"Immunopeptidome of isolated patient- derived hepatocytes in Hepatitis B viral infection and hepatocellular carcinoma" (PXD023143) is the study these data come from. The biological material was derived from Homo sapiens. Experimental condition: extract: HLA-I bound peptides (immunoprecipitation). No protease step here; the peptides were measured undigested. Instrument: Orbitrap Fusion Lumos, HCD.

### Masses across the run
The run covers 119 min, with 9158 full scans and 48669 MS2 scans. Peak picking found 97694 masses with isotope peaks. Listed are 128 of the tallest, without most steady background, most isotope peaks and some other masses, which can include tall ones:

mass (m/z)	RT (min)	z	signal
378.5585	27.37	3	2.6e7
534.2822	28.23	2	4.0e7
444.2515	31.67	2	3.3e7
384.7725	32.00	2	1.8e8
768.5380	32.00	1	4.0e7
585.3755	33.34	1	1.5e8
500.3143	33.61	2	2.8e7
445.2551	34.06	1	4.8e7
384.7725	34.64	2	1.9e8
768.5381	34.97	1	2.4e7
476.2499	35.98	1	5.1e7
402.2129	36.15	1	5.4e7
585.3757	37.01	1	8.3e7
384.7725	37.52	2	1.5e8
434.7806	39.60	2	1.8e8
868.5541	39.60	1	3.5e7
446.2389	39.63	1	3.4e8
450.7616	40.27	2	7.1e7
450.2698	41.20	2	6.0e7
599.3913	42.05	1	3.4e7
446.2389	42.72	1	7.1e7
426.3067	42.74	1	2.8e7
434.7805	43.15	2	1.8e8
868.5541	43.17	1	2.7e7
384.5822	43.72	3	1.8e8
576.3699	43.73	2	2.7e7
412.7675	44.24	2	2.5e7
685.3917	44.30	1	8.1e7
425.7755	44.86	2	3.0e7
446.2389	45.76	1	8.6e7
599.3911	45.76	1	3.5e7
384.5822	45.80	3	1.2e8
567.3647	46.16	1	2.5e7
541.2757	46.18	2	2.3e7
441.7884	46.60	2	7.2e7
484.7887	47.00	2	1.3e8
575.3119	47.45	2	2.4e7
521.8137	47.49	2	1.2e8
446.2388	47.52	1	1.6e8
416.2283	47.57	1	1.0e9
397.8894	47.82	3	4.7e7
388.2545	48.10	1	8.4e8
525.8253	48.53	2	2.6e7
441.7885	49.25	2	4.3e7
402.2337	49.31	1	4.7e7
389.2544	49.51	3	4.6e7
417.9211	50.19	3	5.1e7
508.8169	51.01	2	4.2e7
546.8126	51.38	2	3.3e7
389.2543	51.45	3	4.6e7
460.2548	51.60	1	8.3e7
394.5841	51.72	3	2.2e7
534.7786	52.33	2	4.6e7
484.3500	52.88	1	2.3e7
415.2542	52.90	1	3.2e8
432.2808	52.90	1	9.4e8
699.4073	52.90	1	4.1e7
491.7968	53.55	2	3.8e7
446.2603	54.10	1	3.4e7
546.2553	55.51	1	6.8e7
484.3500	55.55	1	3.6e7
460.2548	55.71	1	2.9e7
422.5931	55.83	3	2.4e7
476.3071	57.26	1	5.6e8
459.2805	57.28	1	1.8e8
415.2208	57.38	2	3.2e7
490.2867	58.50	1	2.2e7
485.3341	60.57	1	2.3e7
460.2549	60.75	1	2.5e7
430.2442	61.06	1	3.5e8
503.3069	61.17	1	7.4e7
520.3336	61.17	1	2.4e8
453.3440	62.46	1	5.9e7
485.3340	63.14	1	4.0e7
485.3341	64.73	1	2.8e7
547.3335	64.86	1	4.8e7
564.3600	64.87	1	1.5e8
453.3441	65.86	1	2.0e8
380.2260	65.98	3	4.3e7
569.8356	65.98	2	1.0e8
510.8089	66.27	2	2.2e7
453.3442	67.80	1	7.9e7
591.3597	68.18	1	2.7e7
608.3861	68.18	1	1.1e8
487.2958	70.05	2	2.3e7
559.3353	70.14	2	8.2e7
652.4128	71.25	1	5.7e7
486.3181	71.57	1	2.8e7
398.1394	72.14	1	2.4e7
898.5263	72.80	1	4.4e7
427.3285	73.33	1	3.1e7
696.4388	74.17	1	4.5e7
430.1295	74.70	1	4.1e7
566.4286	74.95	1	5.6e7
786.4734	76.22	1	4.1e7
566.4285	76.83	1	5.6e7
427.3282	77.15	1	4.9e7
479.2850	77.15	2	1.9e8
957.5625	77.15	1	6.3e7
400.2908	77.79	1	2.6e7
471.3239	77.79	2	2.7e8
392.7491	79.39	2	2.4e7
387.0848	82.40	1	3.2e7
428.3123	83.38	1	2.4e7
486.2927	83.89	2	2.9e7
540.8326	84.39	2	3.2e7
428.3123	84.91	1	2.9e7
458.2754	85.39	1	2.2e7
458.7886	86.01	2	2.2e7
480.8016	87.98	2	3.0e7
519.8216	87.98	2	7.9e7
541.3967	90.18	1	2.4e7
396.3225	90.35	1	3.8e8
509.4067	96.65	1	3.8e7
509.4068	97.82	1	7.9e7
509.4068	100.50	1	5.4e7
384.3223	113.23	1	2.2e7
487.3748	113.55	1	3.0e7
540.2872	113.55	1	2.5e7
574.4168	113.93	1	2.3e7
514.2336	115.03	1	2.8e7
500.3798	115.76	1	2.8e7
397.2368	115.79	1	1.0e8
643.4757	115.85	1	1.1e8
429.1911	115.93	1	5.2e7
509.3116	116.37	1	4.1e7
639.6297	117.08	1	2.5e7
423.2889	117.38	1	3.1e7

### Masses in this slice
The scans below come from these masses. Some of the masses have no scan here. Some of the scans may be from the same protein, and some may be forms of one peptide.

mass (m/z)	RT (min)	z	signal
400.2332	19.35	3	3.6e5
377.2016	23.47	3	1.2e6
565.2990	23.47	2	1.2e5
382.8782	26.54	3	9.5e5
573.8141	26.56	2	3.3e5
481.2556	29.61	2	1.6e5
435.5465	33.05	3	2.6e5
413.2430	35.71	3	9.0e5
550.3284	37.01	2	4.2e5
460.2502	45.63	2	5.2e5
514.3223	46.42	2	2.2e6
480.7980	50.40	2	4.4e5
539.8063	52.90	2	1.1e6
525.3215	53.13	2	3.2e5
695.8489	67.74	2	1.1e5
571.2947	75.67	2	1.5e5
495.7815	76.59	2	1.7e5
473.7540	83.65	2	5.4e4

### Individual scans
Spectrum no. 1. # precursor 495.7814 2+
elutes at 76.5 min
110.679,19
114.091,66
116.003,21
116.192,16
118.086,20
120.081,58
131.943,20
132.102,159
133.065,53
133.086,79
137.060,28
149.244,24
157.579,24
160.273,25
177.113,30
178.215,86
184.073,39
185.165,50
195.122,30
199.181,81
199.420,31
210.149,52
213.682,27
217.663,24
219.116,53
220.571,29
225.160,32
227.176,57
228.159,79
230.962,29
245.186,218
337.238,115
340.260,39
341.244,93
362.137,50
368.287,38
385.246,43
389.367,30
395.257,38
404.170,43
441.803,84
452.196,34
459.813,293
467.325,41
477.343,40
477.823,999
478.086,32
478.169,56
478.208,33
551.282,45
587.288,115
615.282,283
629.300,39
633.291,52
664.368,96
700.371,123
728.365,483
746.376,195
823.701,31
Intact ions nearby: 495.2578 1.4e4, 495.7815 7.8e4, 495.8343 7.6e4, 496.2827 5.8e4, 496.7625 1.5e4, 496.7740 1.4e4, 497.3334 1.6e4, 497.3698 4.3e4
Peak identities: 728.365 [b_7-H2O+], 615.282 [b_6-H2O+], 245.186 [y_2+], 746.376 [b_7+], 132.102 [y_1+], 114.091 [y_1-H2O+], 227.176 [y_2-H2O+], 219.116 [a_2+], 633.291 [b_6+], 362.137 [b_3+], 385.246 [internal GTLL], 340.260 [y_3-H2O+]
Ranked matches: {"M[Oxidation]VDGTLLLL": "probable, 85%"}
Protein: HLA class I histocompatibility antigen, alpha chain E (HLA-E, P13747)

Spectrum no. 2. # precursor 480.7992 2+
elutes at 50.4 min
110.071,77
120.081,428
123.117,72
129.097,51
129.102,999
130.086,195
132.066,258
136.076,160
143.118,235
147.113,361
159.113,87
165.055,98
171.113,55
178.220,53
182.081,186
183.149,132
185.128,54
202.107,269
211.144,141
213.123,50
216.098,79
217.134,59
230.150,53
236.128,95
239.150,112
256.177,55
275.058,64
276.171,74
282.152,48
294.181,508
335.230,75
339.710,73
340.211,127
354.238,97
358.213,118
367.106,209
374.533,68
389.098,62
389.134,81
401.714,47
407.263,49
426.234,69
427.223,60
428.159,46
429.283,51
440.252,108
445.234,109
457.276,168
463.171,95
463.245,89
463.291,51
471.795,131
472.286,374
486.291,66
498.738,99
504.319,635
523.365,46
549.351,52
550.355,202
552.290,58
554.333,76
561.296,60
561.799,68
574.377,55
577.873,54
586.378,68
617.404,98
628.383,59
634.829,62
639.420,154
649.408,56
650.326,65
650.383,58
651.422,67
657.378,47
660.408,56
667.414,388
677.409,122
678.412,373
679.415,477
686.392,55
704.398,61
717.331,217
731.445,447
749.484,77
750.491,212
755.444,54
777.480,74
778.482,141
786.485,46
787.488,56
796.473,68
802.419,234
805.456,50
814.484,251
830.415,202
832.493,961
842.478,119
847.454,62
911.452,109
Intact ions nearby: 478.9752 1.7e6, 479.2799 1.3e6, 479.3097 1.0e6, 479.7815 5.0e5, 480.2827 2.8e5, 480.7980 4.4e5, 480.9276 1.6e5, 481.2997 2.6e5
Peak identities: 129.102 [y_1-H2O+], 832.493 [y_7+], 504.319 [y_4+], 294.181 [y_2+], 731.445 [y_6+], 120.081 [Imm-F], 667.414 [b_6+], 472.286 [parent-NH3++], 147.113 [y_1+], 814.484 [b_7+], 130.086 [y_1-NH3+], 457.276 [b_4+], 639.420 [a_6+], 471.795 [parent-H2O++], 358.213 [internal PIF], 440.252 [b_4-NH3+], 617.404 [y_5+], 554.333 [b_5+], 276.171 [y_2-H2O+], 426.234 [internal TNLP], 796.473 [b_7-H2O+], 650.383 [b_6-NH3+], 649.408 [b_6-H2O+], 230.150 [b_2+], 429.283 [a_4+], 213.123 [b_2-NH3+], 407.263 [y_3+], 786.485 [a_7+]
Ranked matches: {"KTNLPIFK": "secure, 99%"}
Protein: Sorting nexin-3 (SNX3, O60493)

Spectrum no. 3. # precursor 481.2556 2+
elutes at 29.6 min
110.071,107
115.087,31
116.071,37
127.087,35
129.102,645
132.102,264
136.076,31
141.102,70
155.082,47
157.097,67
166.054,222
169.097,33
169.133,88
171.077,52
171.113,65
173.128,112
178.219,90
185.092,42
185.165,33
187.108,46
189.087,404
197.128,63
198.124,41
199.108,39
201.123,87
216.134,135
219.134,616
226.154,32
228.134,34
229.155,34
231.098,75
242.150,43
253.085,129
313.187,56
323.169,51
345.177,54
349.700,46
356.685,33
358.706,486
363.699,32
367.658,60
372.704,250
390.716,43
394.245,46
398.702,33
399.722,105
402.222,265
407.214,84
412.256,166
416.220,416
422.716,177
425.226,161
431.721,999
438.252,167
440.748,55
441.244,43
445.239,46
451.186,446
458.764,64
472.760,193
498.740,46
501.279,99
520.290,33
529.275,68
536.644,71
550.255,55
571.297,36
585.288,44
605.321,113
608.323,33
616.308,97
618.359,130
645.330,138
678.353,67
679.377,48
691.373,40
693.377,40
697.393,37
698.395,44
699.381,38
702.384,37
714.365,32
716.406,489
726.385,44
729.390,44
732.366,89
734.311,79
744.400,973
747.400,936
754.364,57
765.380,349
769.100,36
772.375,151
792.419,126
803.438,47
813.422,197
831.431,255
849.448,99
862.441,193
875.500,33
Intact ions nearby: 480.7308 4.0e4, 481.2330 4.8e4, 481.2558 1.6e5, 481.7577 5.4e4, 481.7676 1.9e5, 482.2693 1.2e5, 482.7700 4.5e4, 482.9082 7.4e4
Peak identities: 431.721 [y_8++], 451.186 [y_4+], 189.087 [y_2-CH4SO+], 765.380 [y_7+], 166.054 [y_1+], 862.441 [y_8+], 422.716 [y_8-H2O++], 412.256 [b_4+], 253.085 [y_2+], 399.722 [y_8-CH4SO++], 169.133 [a_2+], 678.353 [y_6+], 197.128 [b_2+], 313.187 [internal PSK], 550.255 [y_5+], 394.245 [b_4-H2O+]
Ranked matches: {"VPSKVPTSM[Oxidation]": "secure, 99%"}
Protein: Mitochondrial antiviral-signaling protein (MAVS, Q7Z434)

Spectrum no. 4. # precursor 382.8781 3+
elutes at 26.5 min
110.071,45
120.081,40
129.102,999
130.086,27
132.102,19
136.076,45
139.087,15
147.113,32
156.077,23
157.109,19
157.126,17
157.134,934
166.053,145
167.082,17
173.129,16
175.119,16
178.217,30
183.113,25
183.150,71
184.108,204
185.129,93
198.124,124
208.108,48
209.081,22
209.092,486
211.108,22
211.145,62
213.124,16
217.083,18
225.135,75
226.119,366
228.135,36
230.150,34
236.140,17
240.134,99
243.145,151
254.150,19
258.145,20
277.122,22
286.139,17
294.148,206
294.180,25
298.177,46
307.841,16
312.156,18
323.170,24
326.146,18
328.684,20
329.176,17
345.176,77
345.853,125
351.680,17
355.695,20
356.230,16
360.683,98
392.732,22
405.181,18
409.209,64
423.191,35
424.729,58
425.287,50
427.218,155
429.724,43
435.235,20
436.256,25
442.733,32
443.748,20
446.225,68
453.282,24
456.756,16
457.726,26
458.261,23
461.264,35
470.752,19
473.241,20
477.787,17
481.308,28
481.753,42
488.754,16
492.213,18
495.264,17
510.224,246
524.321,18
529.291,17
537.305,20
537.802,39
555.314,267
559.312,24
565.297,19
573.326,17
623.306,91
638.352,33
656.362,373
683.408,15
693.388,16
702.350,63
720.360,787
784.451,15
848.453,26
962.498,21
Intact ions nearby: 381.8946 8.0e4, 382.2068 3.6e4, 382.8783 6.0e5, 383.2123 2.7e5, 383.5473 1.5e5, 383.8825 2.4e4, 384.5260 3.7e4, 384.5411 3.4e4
Peak identities: 157.134 [a_2+], 720.360 [y_6+], 656.362 [y_6-CH4SO+], 555.314 [internal PLSEK], 510.224 [y_4+], 294.148 [y_2+], 427.218 [internal PLSE], 166.053 [y_1+], 360.683 [y_6++], 185.129 [b_2+], 623.306 [y_5+], 345.176 [internal SEK], 446.225 [y_4-CH4SO+], 702.350 [y_6-H2O+], 424.729 [y_7++], 298.177 [internal PLS], 481.753 [y_8++], 423.191 [y_3+], 230.150 [y_2-CH4SO+], 848.453 [y_7+], 453.282 [internal INKP], 559.312 [y_5-CH4SO+], 458.261 [internal LSEK], 392.732 [y_7-CH4SO++], 277.122 [y_2-NH3+], 962.498 [y_8+], 328.684 [y_6-CH4SO++], 473.241 [y_8-NH3++], 254.150 [b_5-NH3++], 405.181 [y_3-H2O+], 524.321 [b_5+], 492.213 [y_4-H2O+], 312.156 [y_5++], 529.291 [y_9-H2O++], 351.680 [y_6-H2O++], 356.230 [internal INK], 784.451 [y_7-CH4SO+]
Ranked matches: {"AINKPLSEKM[Oxidation]": "secure, 99%"}
Protein: Cytochrome P450 1A2 (CYP1A2, P05177)

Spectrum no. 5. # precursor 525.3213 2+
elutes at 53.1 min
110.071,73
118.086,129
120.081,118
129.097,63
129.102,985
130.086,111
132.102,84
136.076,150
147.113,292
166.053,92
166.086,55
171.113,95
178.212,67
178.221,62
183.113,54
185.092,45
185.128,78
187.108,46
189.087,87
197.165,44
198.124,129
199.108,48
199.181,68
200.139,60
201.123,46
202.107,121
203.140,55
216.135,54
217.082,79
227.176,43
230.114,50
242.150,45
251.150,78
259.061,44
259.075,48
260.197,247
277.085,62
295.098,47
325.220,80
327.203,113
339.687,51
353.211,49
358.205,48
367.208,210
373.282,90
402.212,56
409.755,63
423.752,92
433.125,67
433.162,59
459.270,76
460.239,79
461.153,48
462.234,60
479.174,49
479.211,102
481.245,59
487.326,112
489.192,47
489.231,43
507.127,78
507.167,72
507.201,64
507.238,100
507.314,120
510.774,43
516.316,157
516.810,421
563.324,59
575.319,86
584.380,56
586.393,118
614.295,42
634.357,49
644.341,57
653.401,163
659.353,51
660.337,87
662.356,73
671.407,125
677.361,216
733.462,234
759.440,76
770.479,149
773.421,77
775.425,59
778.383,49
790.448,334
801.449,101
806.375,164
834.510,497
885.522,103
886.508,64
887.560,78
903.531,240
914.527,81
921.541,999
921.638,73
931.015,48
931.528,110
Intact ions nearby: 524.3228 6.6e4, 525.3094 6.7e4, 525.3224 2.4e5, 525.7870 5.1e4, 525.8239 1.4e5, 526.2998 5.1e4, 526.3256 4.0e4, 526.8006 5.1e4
Peak identities: 921.541 [y_8+], 129.102 [y_1-H2O+], 834.510 [y_7+], 516.810 [parent-NH3++], 790.448 [b_7+], 147.113 [y_1+], 260.197 [y_2+], 903.531 [b_8+], 733.462 [y_6+], 677.361 [b_6+], 516.316 [parent-H2O++], 198.124 [b_2-H2O+], 586.393 [y_5+], 120.081 [Imm-F], 327.203 [internal VNI], 487.326 [y_4+], 130.086 [y_1-NH3+], 885.522 [b_8-H2O+], 373.282 [y_3+], 189.087 [internal ST], 660.337 [b_6-NH3+], 773.421 [b_7-NH3+], 199.181 [internal IL-CO], 886.508 [b_8-NH3+], 462.234 [internal TFVN], 563.324 [b_5+], 216.135 [b_2+], 659.353 [b_6-H2O+], 199.108 [b_2-NH3+], 227.176 [internal IL]
Ranked matches: {"KSTFVNILK": "secure, 99%"}
Protein: Deoxycytidine kinase (DCK, P27707)

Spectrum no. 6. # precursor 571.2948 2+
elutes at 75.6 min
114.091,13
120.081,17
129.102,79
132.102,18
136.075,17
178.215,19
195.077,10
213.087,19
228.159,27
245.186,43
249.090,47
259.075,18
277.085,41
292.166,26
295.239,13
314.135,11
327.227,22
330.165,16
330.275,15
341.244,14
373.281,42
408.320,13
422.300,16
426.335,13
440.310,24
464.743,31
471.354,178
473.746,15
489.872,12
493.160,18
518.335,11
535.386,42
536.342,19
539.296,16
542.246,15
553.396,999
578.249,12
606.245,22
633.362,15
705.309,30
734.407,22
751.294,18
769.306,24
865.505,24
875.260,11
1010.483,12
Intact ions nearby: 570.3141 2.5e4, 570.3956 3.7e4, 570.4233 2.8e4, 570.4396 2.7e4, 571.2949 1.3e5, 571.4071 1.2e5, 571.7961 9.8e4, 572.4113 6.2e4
Peak identities: 249.090 [a_2+], 245.186 [y_2+], 373.281 [y_3+], 277.085 [b_2+], 705.309 [b_6-CH4SO+], 865.505 [y_7+], 769.306 [b_6+], 606.245 [b_5+], 213.087 [b_2-CH4SO+], 536.342 [y_4+], 132.102 [y_1+], 259.075 [b_2-H2O+], 751.294 [b_6-H2O+], 493.160 [b_4+], 136.075 [Imm-Y], 539.296 [parent-CH4SO++], 542.246 [b_5-CH4SO+], 114.091 [y_1-H2O+], 578.249 [a_5+], 1010.483 [b_8+], 314.135 [b_3-CH4SO+], 518.335 [y_4-H2O+]
Ranked matches: {"M[Oxidation]ETDLYKLL": "secure, 99%"}
Protein: Mitogen-activated protein kinase 1 (MAPK1, P28482) (or a close relative)

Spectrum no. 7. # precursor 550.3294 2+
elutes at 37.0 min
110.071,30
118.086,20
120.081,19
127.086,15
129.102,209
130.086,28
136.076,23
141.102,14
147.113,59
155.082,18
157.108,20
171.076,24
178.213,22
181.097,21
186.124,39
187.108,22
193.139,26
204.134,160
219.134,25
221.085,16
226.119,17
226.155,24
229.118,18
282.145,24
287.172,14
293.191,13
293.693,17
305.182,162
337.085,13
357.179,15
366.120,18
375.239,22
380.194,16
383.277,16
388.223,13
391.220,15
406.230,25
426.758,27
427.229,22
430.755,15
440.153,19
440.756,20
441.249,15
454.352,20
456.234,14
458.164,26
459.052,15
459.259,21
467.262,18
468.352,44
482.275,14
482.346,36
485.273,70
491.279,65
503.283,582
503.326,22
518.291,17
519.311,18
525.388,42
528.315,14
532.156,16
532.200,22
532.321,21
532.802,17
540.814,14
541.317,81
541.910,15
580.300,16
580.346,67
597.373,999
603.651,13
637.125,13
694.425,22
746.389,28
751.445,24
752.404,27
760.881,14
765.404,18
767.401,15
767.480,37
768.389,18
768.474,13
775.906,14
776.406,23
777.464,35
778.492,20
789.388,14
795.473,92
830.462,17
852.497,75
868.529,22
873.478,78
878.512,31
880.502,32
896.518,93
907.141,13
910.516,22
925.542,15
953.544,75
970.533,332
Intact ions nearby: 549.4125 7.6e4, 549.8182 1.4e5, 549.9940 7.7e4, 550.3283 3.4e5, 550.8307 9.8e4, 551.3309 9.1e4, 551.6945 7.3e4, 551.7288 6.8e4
Peak identities: 597.373 [b_5+], 503.283 [y_5+], 129.102 [y_1-H2O+], 305.182 [y_3+], 204.134 [y_2+], 896.518 [b_8+], 795.473 [b_7+], 541.317 [parent-H2O++], 953.544 [b_9+], 485.273 [y_5-H2O+], 580.346 [b_5-NH3+], 147.113 [y_1+], 186.124 [y_2-H2O+], 767.480 [a_7+], 482.346 [b_4+], 777.464 [b_7-H2O+], 878.512 [b_8-H2O+], 130.086 [y_1-NH3+], 406.230 [y_4+], 868.529 [a_8+], 694.425 [b_6+], 187.108 [y_2-NH3+], 454.352 [a_4+], 830.462 [y_8+], 383.277 [b_3+], 925.542 [y_9-H2O+], 357.179 [internal PTTG], 287.172 [y_3-H2O+], 388.223 [y_4-H2O+]
Ranked matches: {"RIIVDPTTGK": "secure, 99%"}
Protein: Serine/threonine-protein kinase PLK2 (PLK2, Q9NYY3)

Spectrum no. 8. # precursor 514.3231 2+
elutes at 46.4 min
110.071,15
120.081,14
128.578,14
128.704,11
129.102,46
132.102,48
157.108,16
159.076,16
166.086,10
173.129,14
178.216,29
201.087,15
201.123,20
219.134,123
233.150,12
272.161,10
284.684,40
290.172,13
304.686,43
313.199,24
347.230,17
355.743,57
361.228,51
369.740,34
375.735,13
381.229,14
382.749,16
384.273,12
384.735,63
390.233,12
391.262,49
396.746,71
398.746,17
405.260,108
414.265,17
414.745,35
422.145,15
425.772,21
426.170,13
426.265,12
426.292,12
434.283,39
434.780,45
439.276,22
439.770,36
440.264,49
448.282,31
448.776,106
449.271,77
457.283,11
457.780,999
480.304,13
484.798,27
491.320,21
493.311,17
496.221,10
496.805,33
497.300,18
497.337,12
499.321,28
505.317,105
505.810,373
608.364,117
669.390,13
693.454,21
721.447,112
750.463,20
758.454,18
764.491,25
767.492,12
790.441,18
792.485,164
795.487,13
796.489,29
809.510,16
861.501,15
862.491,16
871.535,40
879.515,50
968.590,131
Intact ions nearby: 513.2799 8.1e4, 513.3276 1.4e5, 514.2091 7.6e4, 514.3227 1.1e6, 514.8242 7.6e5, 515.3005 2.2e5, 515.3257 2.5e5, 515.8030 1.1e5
Peak identities: nothing assigned
Ranked matches: unassigned

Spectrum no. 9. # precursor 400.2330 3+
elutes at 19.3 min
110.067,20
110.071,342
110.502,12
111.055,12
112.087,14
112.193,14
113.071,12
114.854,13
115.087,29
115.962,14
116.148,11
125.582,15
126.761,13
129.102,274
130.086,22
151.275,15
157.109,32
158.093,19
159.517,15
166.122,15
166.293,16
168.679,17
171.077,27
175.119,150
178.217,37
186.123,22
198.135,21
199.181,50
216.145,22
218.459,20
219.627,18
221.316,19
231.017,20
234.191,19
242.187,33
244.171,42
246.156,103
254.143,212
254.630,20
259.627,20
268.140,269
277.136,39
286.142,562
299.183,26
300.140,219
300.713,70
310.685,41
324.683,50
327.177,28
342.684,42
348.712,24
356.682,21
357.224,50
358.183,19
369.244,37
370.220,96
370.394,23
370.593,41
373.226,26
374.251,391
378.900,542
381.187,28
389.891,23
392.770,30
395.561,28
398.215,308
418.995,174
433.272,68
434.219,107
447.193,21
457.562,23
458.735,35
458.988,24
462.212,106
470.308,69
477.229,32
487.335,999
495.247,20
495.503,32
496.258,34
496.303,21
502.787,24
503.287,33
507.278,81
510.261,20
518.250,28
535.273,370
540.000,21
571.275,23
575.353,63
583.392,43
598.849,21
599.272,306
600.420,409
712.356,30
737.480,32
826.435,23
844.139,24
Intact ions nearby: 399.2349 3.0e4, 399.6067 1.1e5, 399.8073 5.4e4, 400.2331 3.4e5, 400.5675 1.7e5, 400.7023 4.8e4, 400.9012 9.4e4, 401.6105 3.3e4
Peak identities: 487.335 [y_4+], 378.900 [parent-CH4SO+++], 600.420 [y_5+], 374.251 [y_3+], 535.273 [b_5-CH4SO+], 110.071 [Imm-H], 398.215 [b_4-CH4SO+], 599.272 [b_5+], 300.140 [b_5++], 175.119 [y_1+], 434.219 [a_4+], 462.212 [b_4+], 246.156 [y_2+], 300.713 [y_5++], 470.308 [y_4-NH3+], 357.224 [y_3-NH3+], 583.392 [y_5-NH3+], 244.171 [y_4++], 369.244 [y_6++], 242.187 [internal LK], 737.480 [y_6+], 157.109 [y_1-H2O+], 712.356 [b_6+], 327.177 [b_3-CH4SO+], 571.275 [a_5+], 216.145 [a_2+], 356.682 [b_6++], 158.093 [y_1-NH3+], 112.087 [Imm-R-NH3]
Ranked matches: {"RSM[Oxidation]AHILKAR": "secure, 99%"}
Protein: Serine/threonine-protein kinase PLK2 (PLK2, Q9NYY3)

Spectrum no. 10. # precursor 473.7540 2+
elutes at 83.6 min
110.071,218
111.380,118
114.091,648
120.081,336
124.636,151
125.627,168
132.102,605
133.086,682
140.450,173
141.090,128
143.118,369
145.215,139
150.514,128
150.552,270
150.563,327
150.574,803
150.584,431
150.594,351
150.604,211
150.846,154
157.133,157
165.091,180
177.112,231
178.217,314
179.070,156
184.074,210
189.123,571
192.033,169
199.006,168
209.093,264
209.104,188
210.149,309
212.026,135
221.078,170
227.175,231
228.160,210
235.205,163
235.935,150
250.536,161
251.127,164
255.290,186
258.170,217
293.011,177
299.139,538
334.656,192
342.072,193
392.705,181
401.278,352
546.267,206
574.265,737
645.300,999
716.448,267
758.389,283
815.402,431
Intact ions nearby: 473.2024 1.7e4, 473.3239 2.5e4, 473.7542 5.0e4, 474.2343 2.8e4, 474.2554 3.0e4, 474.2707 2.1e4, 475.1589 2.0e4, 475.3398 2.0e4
Peak identities: 645.300 [b_6+], 574.265 [b_5+], 114.091 [y_1-H2O+], 132.102 [y_1+], 189.123 [y_2+], 815.402 [b_8+], 758.389 [b_7+], 209.093 [b_2+], 110.071 [Imm-H], 546.267 [a_5+]
Ranked matches: {"[Gln->pyro-Glu]-QPDLHAIGL": "favoured, 75%", "NAM[Oxidation]LAGAIGI": "outside chance, 10%"}
Protein: DNA repair protein complementing XP-C cells (XPC, Q01831), if the peptide is right

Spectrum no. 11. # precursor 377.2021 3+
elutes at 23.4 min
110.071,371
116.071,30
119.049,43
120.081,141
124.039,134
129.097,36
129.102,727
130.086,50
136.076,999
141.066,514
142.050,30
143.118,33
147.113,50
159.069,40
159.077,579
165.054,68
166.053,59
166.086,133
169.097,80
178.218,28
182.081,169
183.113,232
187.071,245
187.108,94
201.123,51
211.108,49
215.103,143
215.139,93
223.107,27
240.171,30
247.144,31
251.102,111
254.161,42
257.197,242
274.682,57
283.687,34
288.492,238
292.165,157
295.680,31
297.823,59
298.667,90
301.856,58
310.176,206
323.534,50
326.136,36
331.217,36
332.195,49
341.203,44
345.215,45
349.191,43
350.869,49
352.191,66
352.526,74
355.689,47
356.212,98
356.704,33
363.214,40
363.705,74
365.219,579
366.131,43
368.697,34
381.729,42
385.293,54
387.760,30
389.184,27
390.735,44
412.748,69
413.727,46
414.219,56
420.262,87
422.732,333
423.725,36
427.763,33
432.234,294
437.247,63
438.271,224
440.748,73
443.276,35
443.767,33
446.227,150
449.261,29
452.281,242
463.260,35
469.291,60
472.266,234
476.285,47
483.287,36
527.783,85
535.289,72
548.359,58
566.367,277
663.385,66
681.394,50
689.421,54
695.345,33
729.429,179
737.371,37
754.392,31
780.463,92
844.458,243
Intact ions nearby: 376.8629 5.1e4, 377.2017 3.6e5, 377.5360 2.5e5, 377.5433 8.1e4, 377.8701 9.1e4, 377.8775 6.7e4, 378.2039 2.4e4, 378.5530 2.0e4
Peak identities: 136.076 [Imm-Y], 365.219 [y_5++], 159.077 [a_2+], 422.732 [y_6++], 566.367 [y_4+], 187.071 [b_2+], 844.458 [y_6+], 472.266 [y_7++], 438.271 [y_3+], 310.176 [y_2+], 729.429 [y_5+], 182.081 [y_1+], 292.165 [y_2-H2O+], 420.262 [y_3-H2O+], 527.783 [y_8-H2O++], 535.289 [internal DYKK], 548.359 [y_4-H2O+], 414.219 [y_6-NH3++], 385.293 [internal KKK], 413.727 [y_6-H2O++], 463.260 [y_7-H2O++], 283.687 [y_4++], 356.704 [y_5-NH3++]
Ranked matches: {"GEVDYKKKY": "secure, 99%"}
Protein: INO80 complex subunit E (INO80E, Q8NBZ0)

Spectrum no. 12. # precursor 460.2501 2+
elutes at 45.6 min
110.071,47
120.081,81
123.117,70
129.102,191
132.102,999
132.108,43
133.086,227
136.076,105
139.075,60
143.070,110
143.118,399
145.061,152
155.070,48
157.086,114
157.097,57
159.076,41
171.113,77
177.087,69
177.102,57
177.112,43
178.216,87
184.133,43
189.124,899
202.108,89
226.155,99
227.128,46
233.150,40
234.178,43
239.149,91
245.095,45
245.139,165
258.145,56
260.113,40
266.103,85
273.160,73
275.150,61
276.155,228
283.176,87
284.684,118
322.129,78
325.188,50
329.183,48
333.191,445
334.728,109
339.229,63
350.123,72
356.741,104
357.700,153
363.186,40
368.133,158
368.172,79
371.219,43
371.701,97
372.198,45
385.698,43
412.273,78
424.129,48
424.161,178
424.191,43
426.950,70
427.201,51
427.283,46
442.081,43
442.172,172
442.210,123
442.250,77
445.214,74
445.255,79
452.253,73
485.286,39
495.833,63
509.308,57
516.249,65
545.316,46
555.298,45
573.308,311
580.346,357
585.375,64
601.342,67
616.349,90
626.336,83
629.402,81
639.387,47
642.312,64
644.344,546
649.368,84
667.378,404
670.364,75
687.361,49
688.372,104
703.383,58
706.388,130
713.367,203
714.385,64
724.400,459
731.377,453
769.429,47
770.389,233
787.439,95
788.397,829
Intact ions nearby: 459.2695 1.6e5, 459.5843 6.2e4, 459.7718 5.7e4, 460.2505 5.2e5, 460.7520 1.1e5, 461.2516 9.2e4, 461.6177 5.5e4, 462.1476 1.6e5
Peak identities: 132.102 [y_1+], 189.124 [y_2+], 788.397 [b_8+], 644.344 [b_6+], 724.400 [b_8-CH4SO+], 731.377 [b_7+], 667.378 [b_7-CH4SO+], 580.346 [b_6-CH4SO+], 573.308 [b_5+], 770.389 [b_8-H2O+], 276.155 [y_3+], 713.367 [b_7-H2O+], 442.210 [b_4-H2O+], 226.155 [b_2+], 616.349 [a_6+], 626.336 [b_6-H2O+], 171.113 [y_2-H2O+], 445.214 [internal PM[Oxidation]SL], 516.249 [internal PM[Oxidation]SLA], 703.383 [a_7+], 509.308 [b_5-CH4SO+], 258.145 [y_3-H2O+], 329.183 [y_4-H2O+], 545.316 [a_5+], 555.298 [b_5-H2O+], 385.698 [b_8-H2O++]
Ranked matches: {"KPM[Oxidation]SLASGL": "secure, 99%"}
Protein: Microtubule-associated protein 4 (MAP4, P27816)

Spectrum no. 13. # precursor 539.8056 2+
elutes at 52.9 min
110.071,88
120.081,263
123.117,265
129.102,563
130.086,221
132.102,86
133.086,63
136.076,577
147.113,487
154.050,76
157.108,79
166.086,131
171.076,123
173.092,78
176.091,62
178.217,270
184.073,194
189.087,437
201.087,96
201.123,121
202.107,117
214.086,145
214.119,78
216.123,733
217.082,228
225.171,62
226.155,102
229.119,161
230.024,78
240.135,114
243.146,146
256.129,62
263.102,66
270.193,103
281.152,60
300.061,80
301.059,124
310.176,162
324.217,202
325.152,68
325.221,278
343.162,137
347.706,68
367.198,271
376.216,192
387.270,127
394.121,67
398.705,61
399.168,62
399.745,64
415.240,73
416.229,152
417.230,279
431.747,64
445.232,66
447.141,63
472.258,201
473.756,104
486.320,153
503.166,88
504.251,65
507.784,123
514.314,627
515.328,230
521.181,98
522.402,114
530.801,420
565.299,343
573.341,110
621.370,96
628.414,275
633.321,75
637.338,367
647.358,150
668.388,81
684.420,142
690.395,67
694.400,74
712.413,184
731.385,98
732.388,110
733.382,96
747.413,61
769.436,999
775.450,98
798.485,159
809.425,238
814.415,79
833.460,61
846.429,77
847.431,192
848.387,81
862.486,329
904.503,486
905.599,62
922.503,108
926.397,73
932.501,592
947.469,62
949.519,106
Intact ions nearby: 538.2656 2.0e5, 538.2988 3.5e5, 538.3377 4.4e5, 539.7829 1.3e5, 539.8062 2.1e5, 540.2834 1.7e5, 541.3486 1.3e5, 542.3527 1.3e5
Peak identities: 769.436 [b_7+], 514.314 [b_4+], 932.501 [b_8+], 136.076 [Imm-Y], 129.102 [y_1-H2O+], 147.113 [y_1+], 904.503 [a_8+], 530.801 [parent-H2O++], 565.299 [y_5+], 367.198 [y_3+], 120.081 [Imm-F], 809.425 [y_7+], 130.086 [y_1-NH3+], 376.216 [b_7-H2O++], 712.413 [b_6+], 310.176 [y_2+], 486.320 [a_4+], 684.420 [a_6+], 922.503 [y_8+], 270.193 [b_2+], 694.400 [b_6-H2O+], 347.706 [b_6-H2O++], 256.129 [internal PTG]
Ranked matches: {"RLPFPTGYK": "secure, 99%"}
Protein: Protein SPT2 homolog (SPTY2D1, Q68D10)

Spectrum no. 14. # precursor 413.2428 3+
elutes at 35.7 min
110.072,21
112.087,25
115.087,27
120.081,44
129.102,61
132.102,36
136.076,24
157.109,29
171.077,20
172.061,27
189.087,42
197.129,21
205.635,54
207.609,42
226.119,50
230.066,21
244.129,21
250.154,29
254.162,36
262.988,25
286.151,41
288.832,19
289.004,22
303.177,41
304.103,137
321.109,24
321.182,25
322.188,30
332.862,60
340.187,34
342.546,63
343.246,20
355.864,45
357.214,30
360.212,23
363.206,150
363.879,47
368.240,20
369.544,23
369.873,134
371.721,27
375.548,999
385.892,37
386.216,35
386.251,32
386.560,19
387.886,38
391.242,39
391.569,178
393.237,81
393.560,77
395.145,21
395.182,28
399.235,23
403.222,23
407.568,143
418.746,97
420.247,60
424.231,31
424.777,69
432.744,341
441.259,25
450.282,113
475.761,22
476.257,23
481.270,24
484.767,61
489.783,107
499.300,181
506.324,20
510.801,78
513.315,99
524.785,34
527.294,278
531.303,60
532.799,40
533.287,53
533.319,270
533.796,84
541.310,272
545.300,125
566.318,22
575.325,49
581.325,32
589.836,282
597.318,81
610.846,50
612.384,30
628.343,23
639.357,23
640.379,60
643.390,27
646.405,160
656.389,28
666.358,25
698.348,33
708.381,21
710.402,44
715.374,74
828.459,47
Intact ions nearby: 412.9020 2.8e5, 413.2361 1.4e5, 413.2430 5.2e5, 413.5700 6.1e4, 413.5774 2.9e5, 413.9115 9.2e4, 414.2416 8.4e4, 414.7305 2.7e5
Peak identities: 432.744 [b_7-NH3++], 541.310 [y_9++], 363.206 [b_6++], 407.568 [parent-NH3+++], 545.300 [b_9-NH3++], 489.783 [b_8++], 513.315 [y_4+], 393.237 [b_3-NH3+], 715.374 [y_6+], 205.635 [b_3++], 828.459 [y_7+], 532.799 [y_9-NH3++], 132.102 [y_1+], 254.162 [b_2+], 340.187 [y_3-NH3+], 698.348 [y_6-NH3+], 357.214 [y_3+], 441.259 [b_7++], 112.087 [Imm-R-NH3], 481.270 [b_8-NH3++], 628.343 [y_5+], 708.381 [b_6-NH3+], 506.324 [b_4-NH3+]
Ranked matches: {"RPRLSDRPQL": "secure, 99%"}
Protein: Cytochrome P450 1A2 (CYP1A2, P05177)

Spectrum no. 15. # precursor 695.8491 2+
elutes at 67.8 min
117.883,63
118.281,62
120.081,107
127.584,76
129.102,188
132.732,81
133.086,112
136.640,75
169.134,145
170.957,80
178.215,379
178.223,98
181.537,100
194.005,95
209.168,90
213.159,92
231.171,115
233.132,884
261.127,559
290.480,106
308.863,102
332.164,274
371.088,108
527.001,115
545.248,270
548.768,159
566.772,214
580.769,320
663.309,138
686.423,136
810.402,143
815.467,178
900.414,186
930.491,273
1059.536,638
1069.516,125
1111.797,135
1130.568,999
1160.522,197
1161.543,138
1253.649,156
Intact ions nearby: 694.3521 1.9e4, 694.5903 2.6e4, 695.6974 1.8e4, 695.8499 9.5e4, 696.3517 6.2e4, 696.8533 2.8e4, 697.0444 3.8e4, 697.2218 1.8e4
Peak identities: 1130.568 [y_10+], 233.132 [a_2+], 1059.536 [y_9+], 261.127 [b_2+], 580.769 [b_10++], 332.164 [b_3+], 930.491 [y_8+], 545.248 [b_9++], 1160.522 [b_10+], 815.467 [y_7+], 686.423 [y_6+], 231.171 [y_2+], 213.159 [y_2-H2O+]
Ranked matches: {"M[Oxidation]LAEDELRDAVL": "secure, 99%"}
Protein: ADP-ribosylation factor 1 (ARF1, P84077) (or a close relative)

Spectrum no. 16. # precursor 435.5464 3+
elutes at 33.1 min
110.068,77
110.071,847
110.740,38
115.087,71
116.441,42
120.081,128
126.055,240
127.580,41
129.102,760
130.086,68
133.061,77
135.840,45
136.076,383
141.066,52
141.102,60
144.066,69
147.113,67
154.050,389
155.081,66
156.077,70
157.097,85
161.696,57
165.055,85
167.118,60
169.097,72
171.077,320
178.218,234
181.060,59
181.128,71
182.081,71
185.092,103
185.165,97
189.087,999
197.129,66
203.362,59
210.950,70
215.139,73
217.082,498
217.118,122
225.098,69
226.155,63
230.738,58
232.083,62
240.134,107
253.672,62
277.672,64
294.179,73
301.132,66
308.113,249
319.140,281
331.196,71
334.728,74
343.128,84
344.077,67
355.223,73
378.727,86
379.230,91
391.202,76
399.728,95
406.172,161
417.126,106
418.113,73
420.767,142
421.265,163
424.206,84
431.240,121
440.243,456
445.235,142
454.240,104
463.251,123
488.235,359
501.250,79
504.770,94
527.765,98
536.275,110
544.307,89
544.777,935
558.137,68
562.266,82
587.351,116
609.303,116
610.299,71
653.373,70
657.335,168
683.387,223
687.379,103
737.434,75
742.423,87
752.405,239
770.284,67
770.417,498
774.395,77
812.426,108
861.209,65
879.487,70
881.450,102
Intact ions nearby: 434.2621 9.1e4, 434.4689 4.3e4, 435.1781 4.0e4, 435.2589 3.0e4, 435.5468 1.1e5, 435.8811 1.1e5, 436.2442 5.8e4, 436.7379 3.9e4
Peak identities: 189.087 [a_2+], 544.777 [y_9++], 110.071 [Imm-H], 217.082 [b_2+], 136.076 [Imm-Y], 488.235 [y_8++], 319.140 [y_2+], 406.172 [y_3+], 609.303 [y_10++], 881.450 [b_8-H2O+], 424.206 [y_7++], 562.266 [y_5+], 182.081 [y_1+], 301.132 [y_2-H2O+]
Ranked matches: {"SELQREGVSHY": "secure, 99%"}
Protein: GPI-anchor transamidase component PIGT (PIGT, Q969N2)

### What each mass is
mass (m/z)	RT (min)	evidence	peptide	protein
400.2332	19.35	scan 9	RSM[Oxidation]AHILKAR	PLK2
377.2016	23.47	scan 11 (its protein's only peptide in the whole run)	GEVDYKKKY	INO80E (rests on one peptide)
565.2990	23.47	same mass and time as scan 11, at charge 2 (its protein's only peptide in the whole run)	GEVDYKKKY	INO80E (rests on one peptide)
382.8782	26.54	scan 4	AINKPLSEKM[Oxidation]	CYP1A2
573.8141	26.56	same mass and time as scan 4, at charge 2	AINKPLSEKM[Oxidation]	CYP1A2
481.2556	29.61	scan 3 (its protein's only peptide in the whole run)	VPSKVPTSM[Oxidation]	MAVS (rests on one peptide)
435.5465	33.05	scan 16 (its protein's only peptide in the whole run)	SELQREGVSHY	PIGT (rests on one peptide)
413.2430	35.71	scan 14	RPRLSDRPQL	CYP1A2
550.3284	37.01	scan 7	RIIVDPTTGK	PLK2
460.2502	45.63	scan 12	KPM[Oxidation]SLASGL	MAP4
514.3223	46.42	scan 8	unassigned	-
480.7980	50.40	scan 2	KTNLPIFK	SNX3
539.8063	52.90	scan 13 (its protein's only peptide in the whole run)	RLPFPTGYK	SPTY2D1 (rests on one peptide)
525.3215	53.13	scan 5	KSTFVNILK	DCK
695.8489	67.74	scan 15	M[Oxidation]LAEDELRDAVL	ARF1 (or a close relative)
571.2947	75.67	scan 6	M[Oxidation]ETDLYKLL	MAPK1 (or a close relative)
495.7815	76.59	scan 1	M[Oxidation]VDGTLLLL	HLA-E
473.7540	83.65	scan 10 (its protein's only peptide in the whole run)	[Gln->pyro-Glu]-QPDLHAIGL (uncertain)	XPC, if the peptide is right (rests on one peptide)

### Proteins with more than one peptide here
- Scans 4 and 14: 2 peptides of Cytochrome P450 1A2 (CYP1A2, P05177). These scans cover residues 356-365 and 439-448 of its 516 residues.
- Scans 7 and 9: 2 peptides of Serine/threonine-protein kinase PLK2 (PLK2, Q9NYY3). These scans cover residues 71-80 and 165-174 of its 685 residues.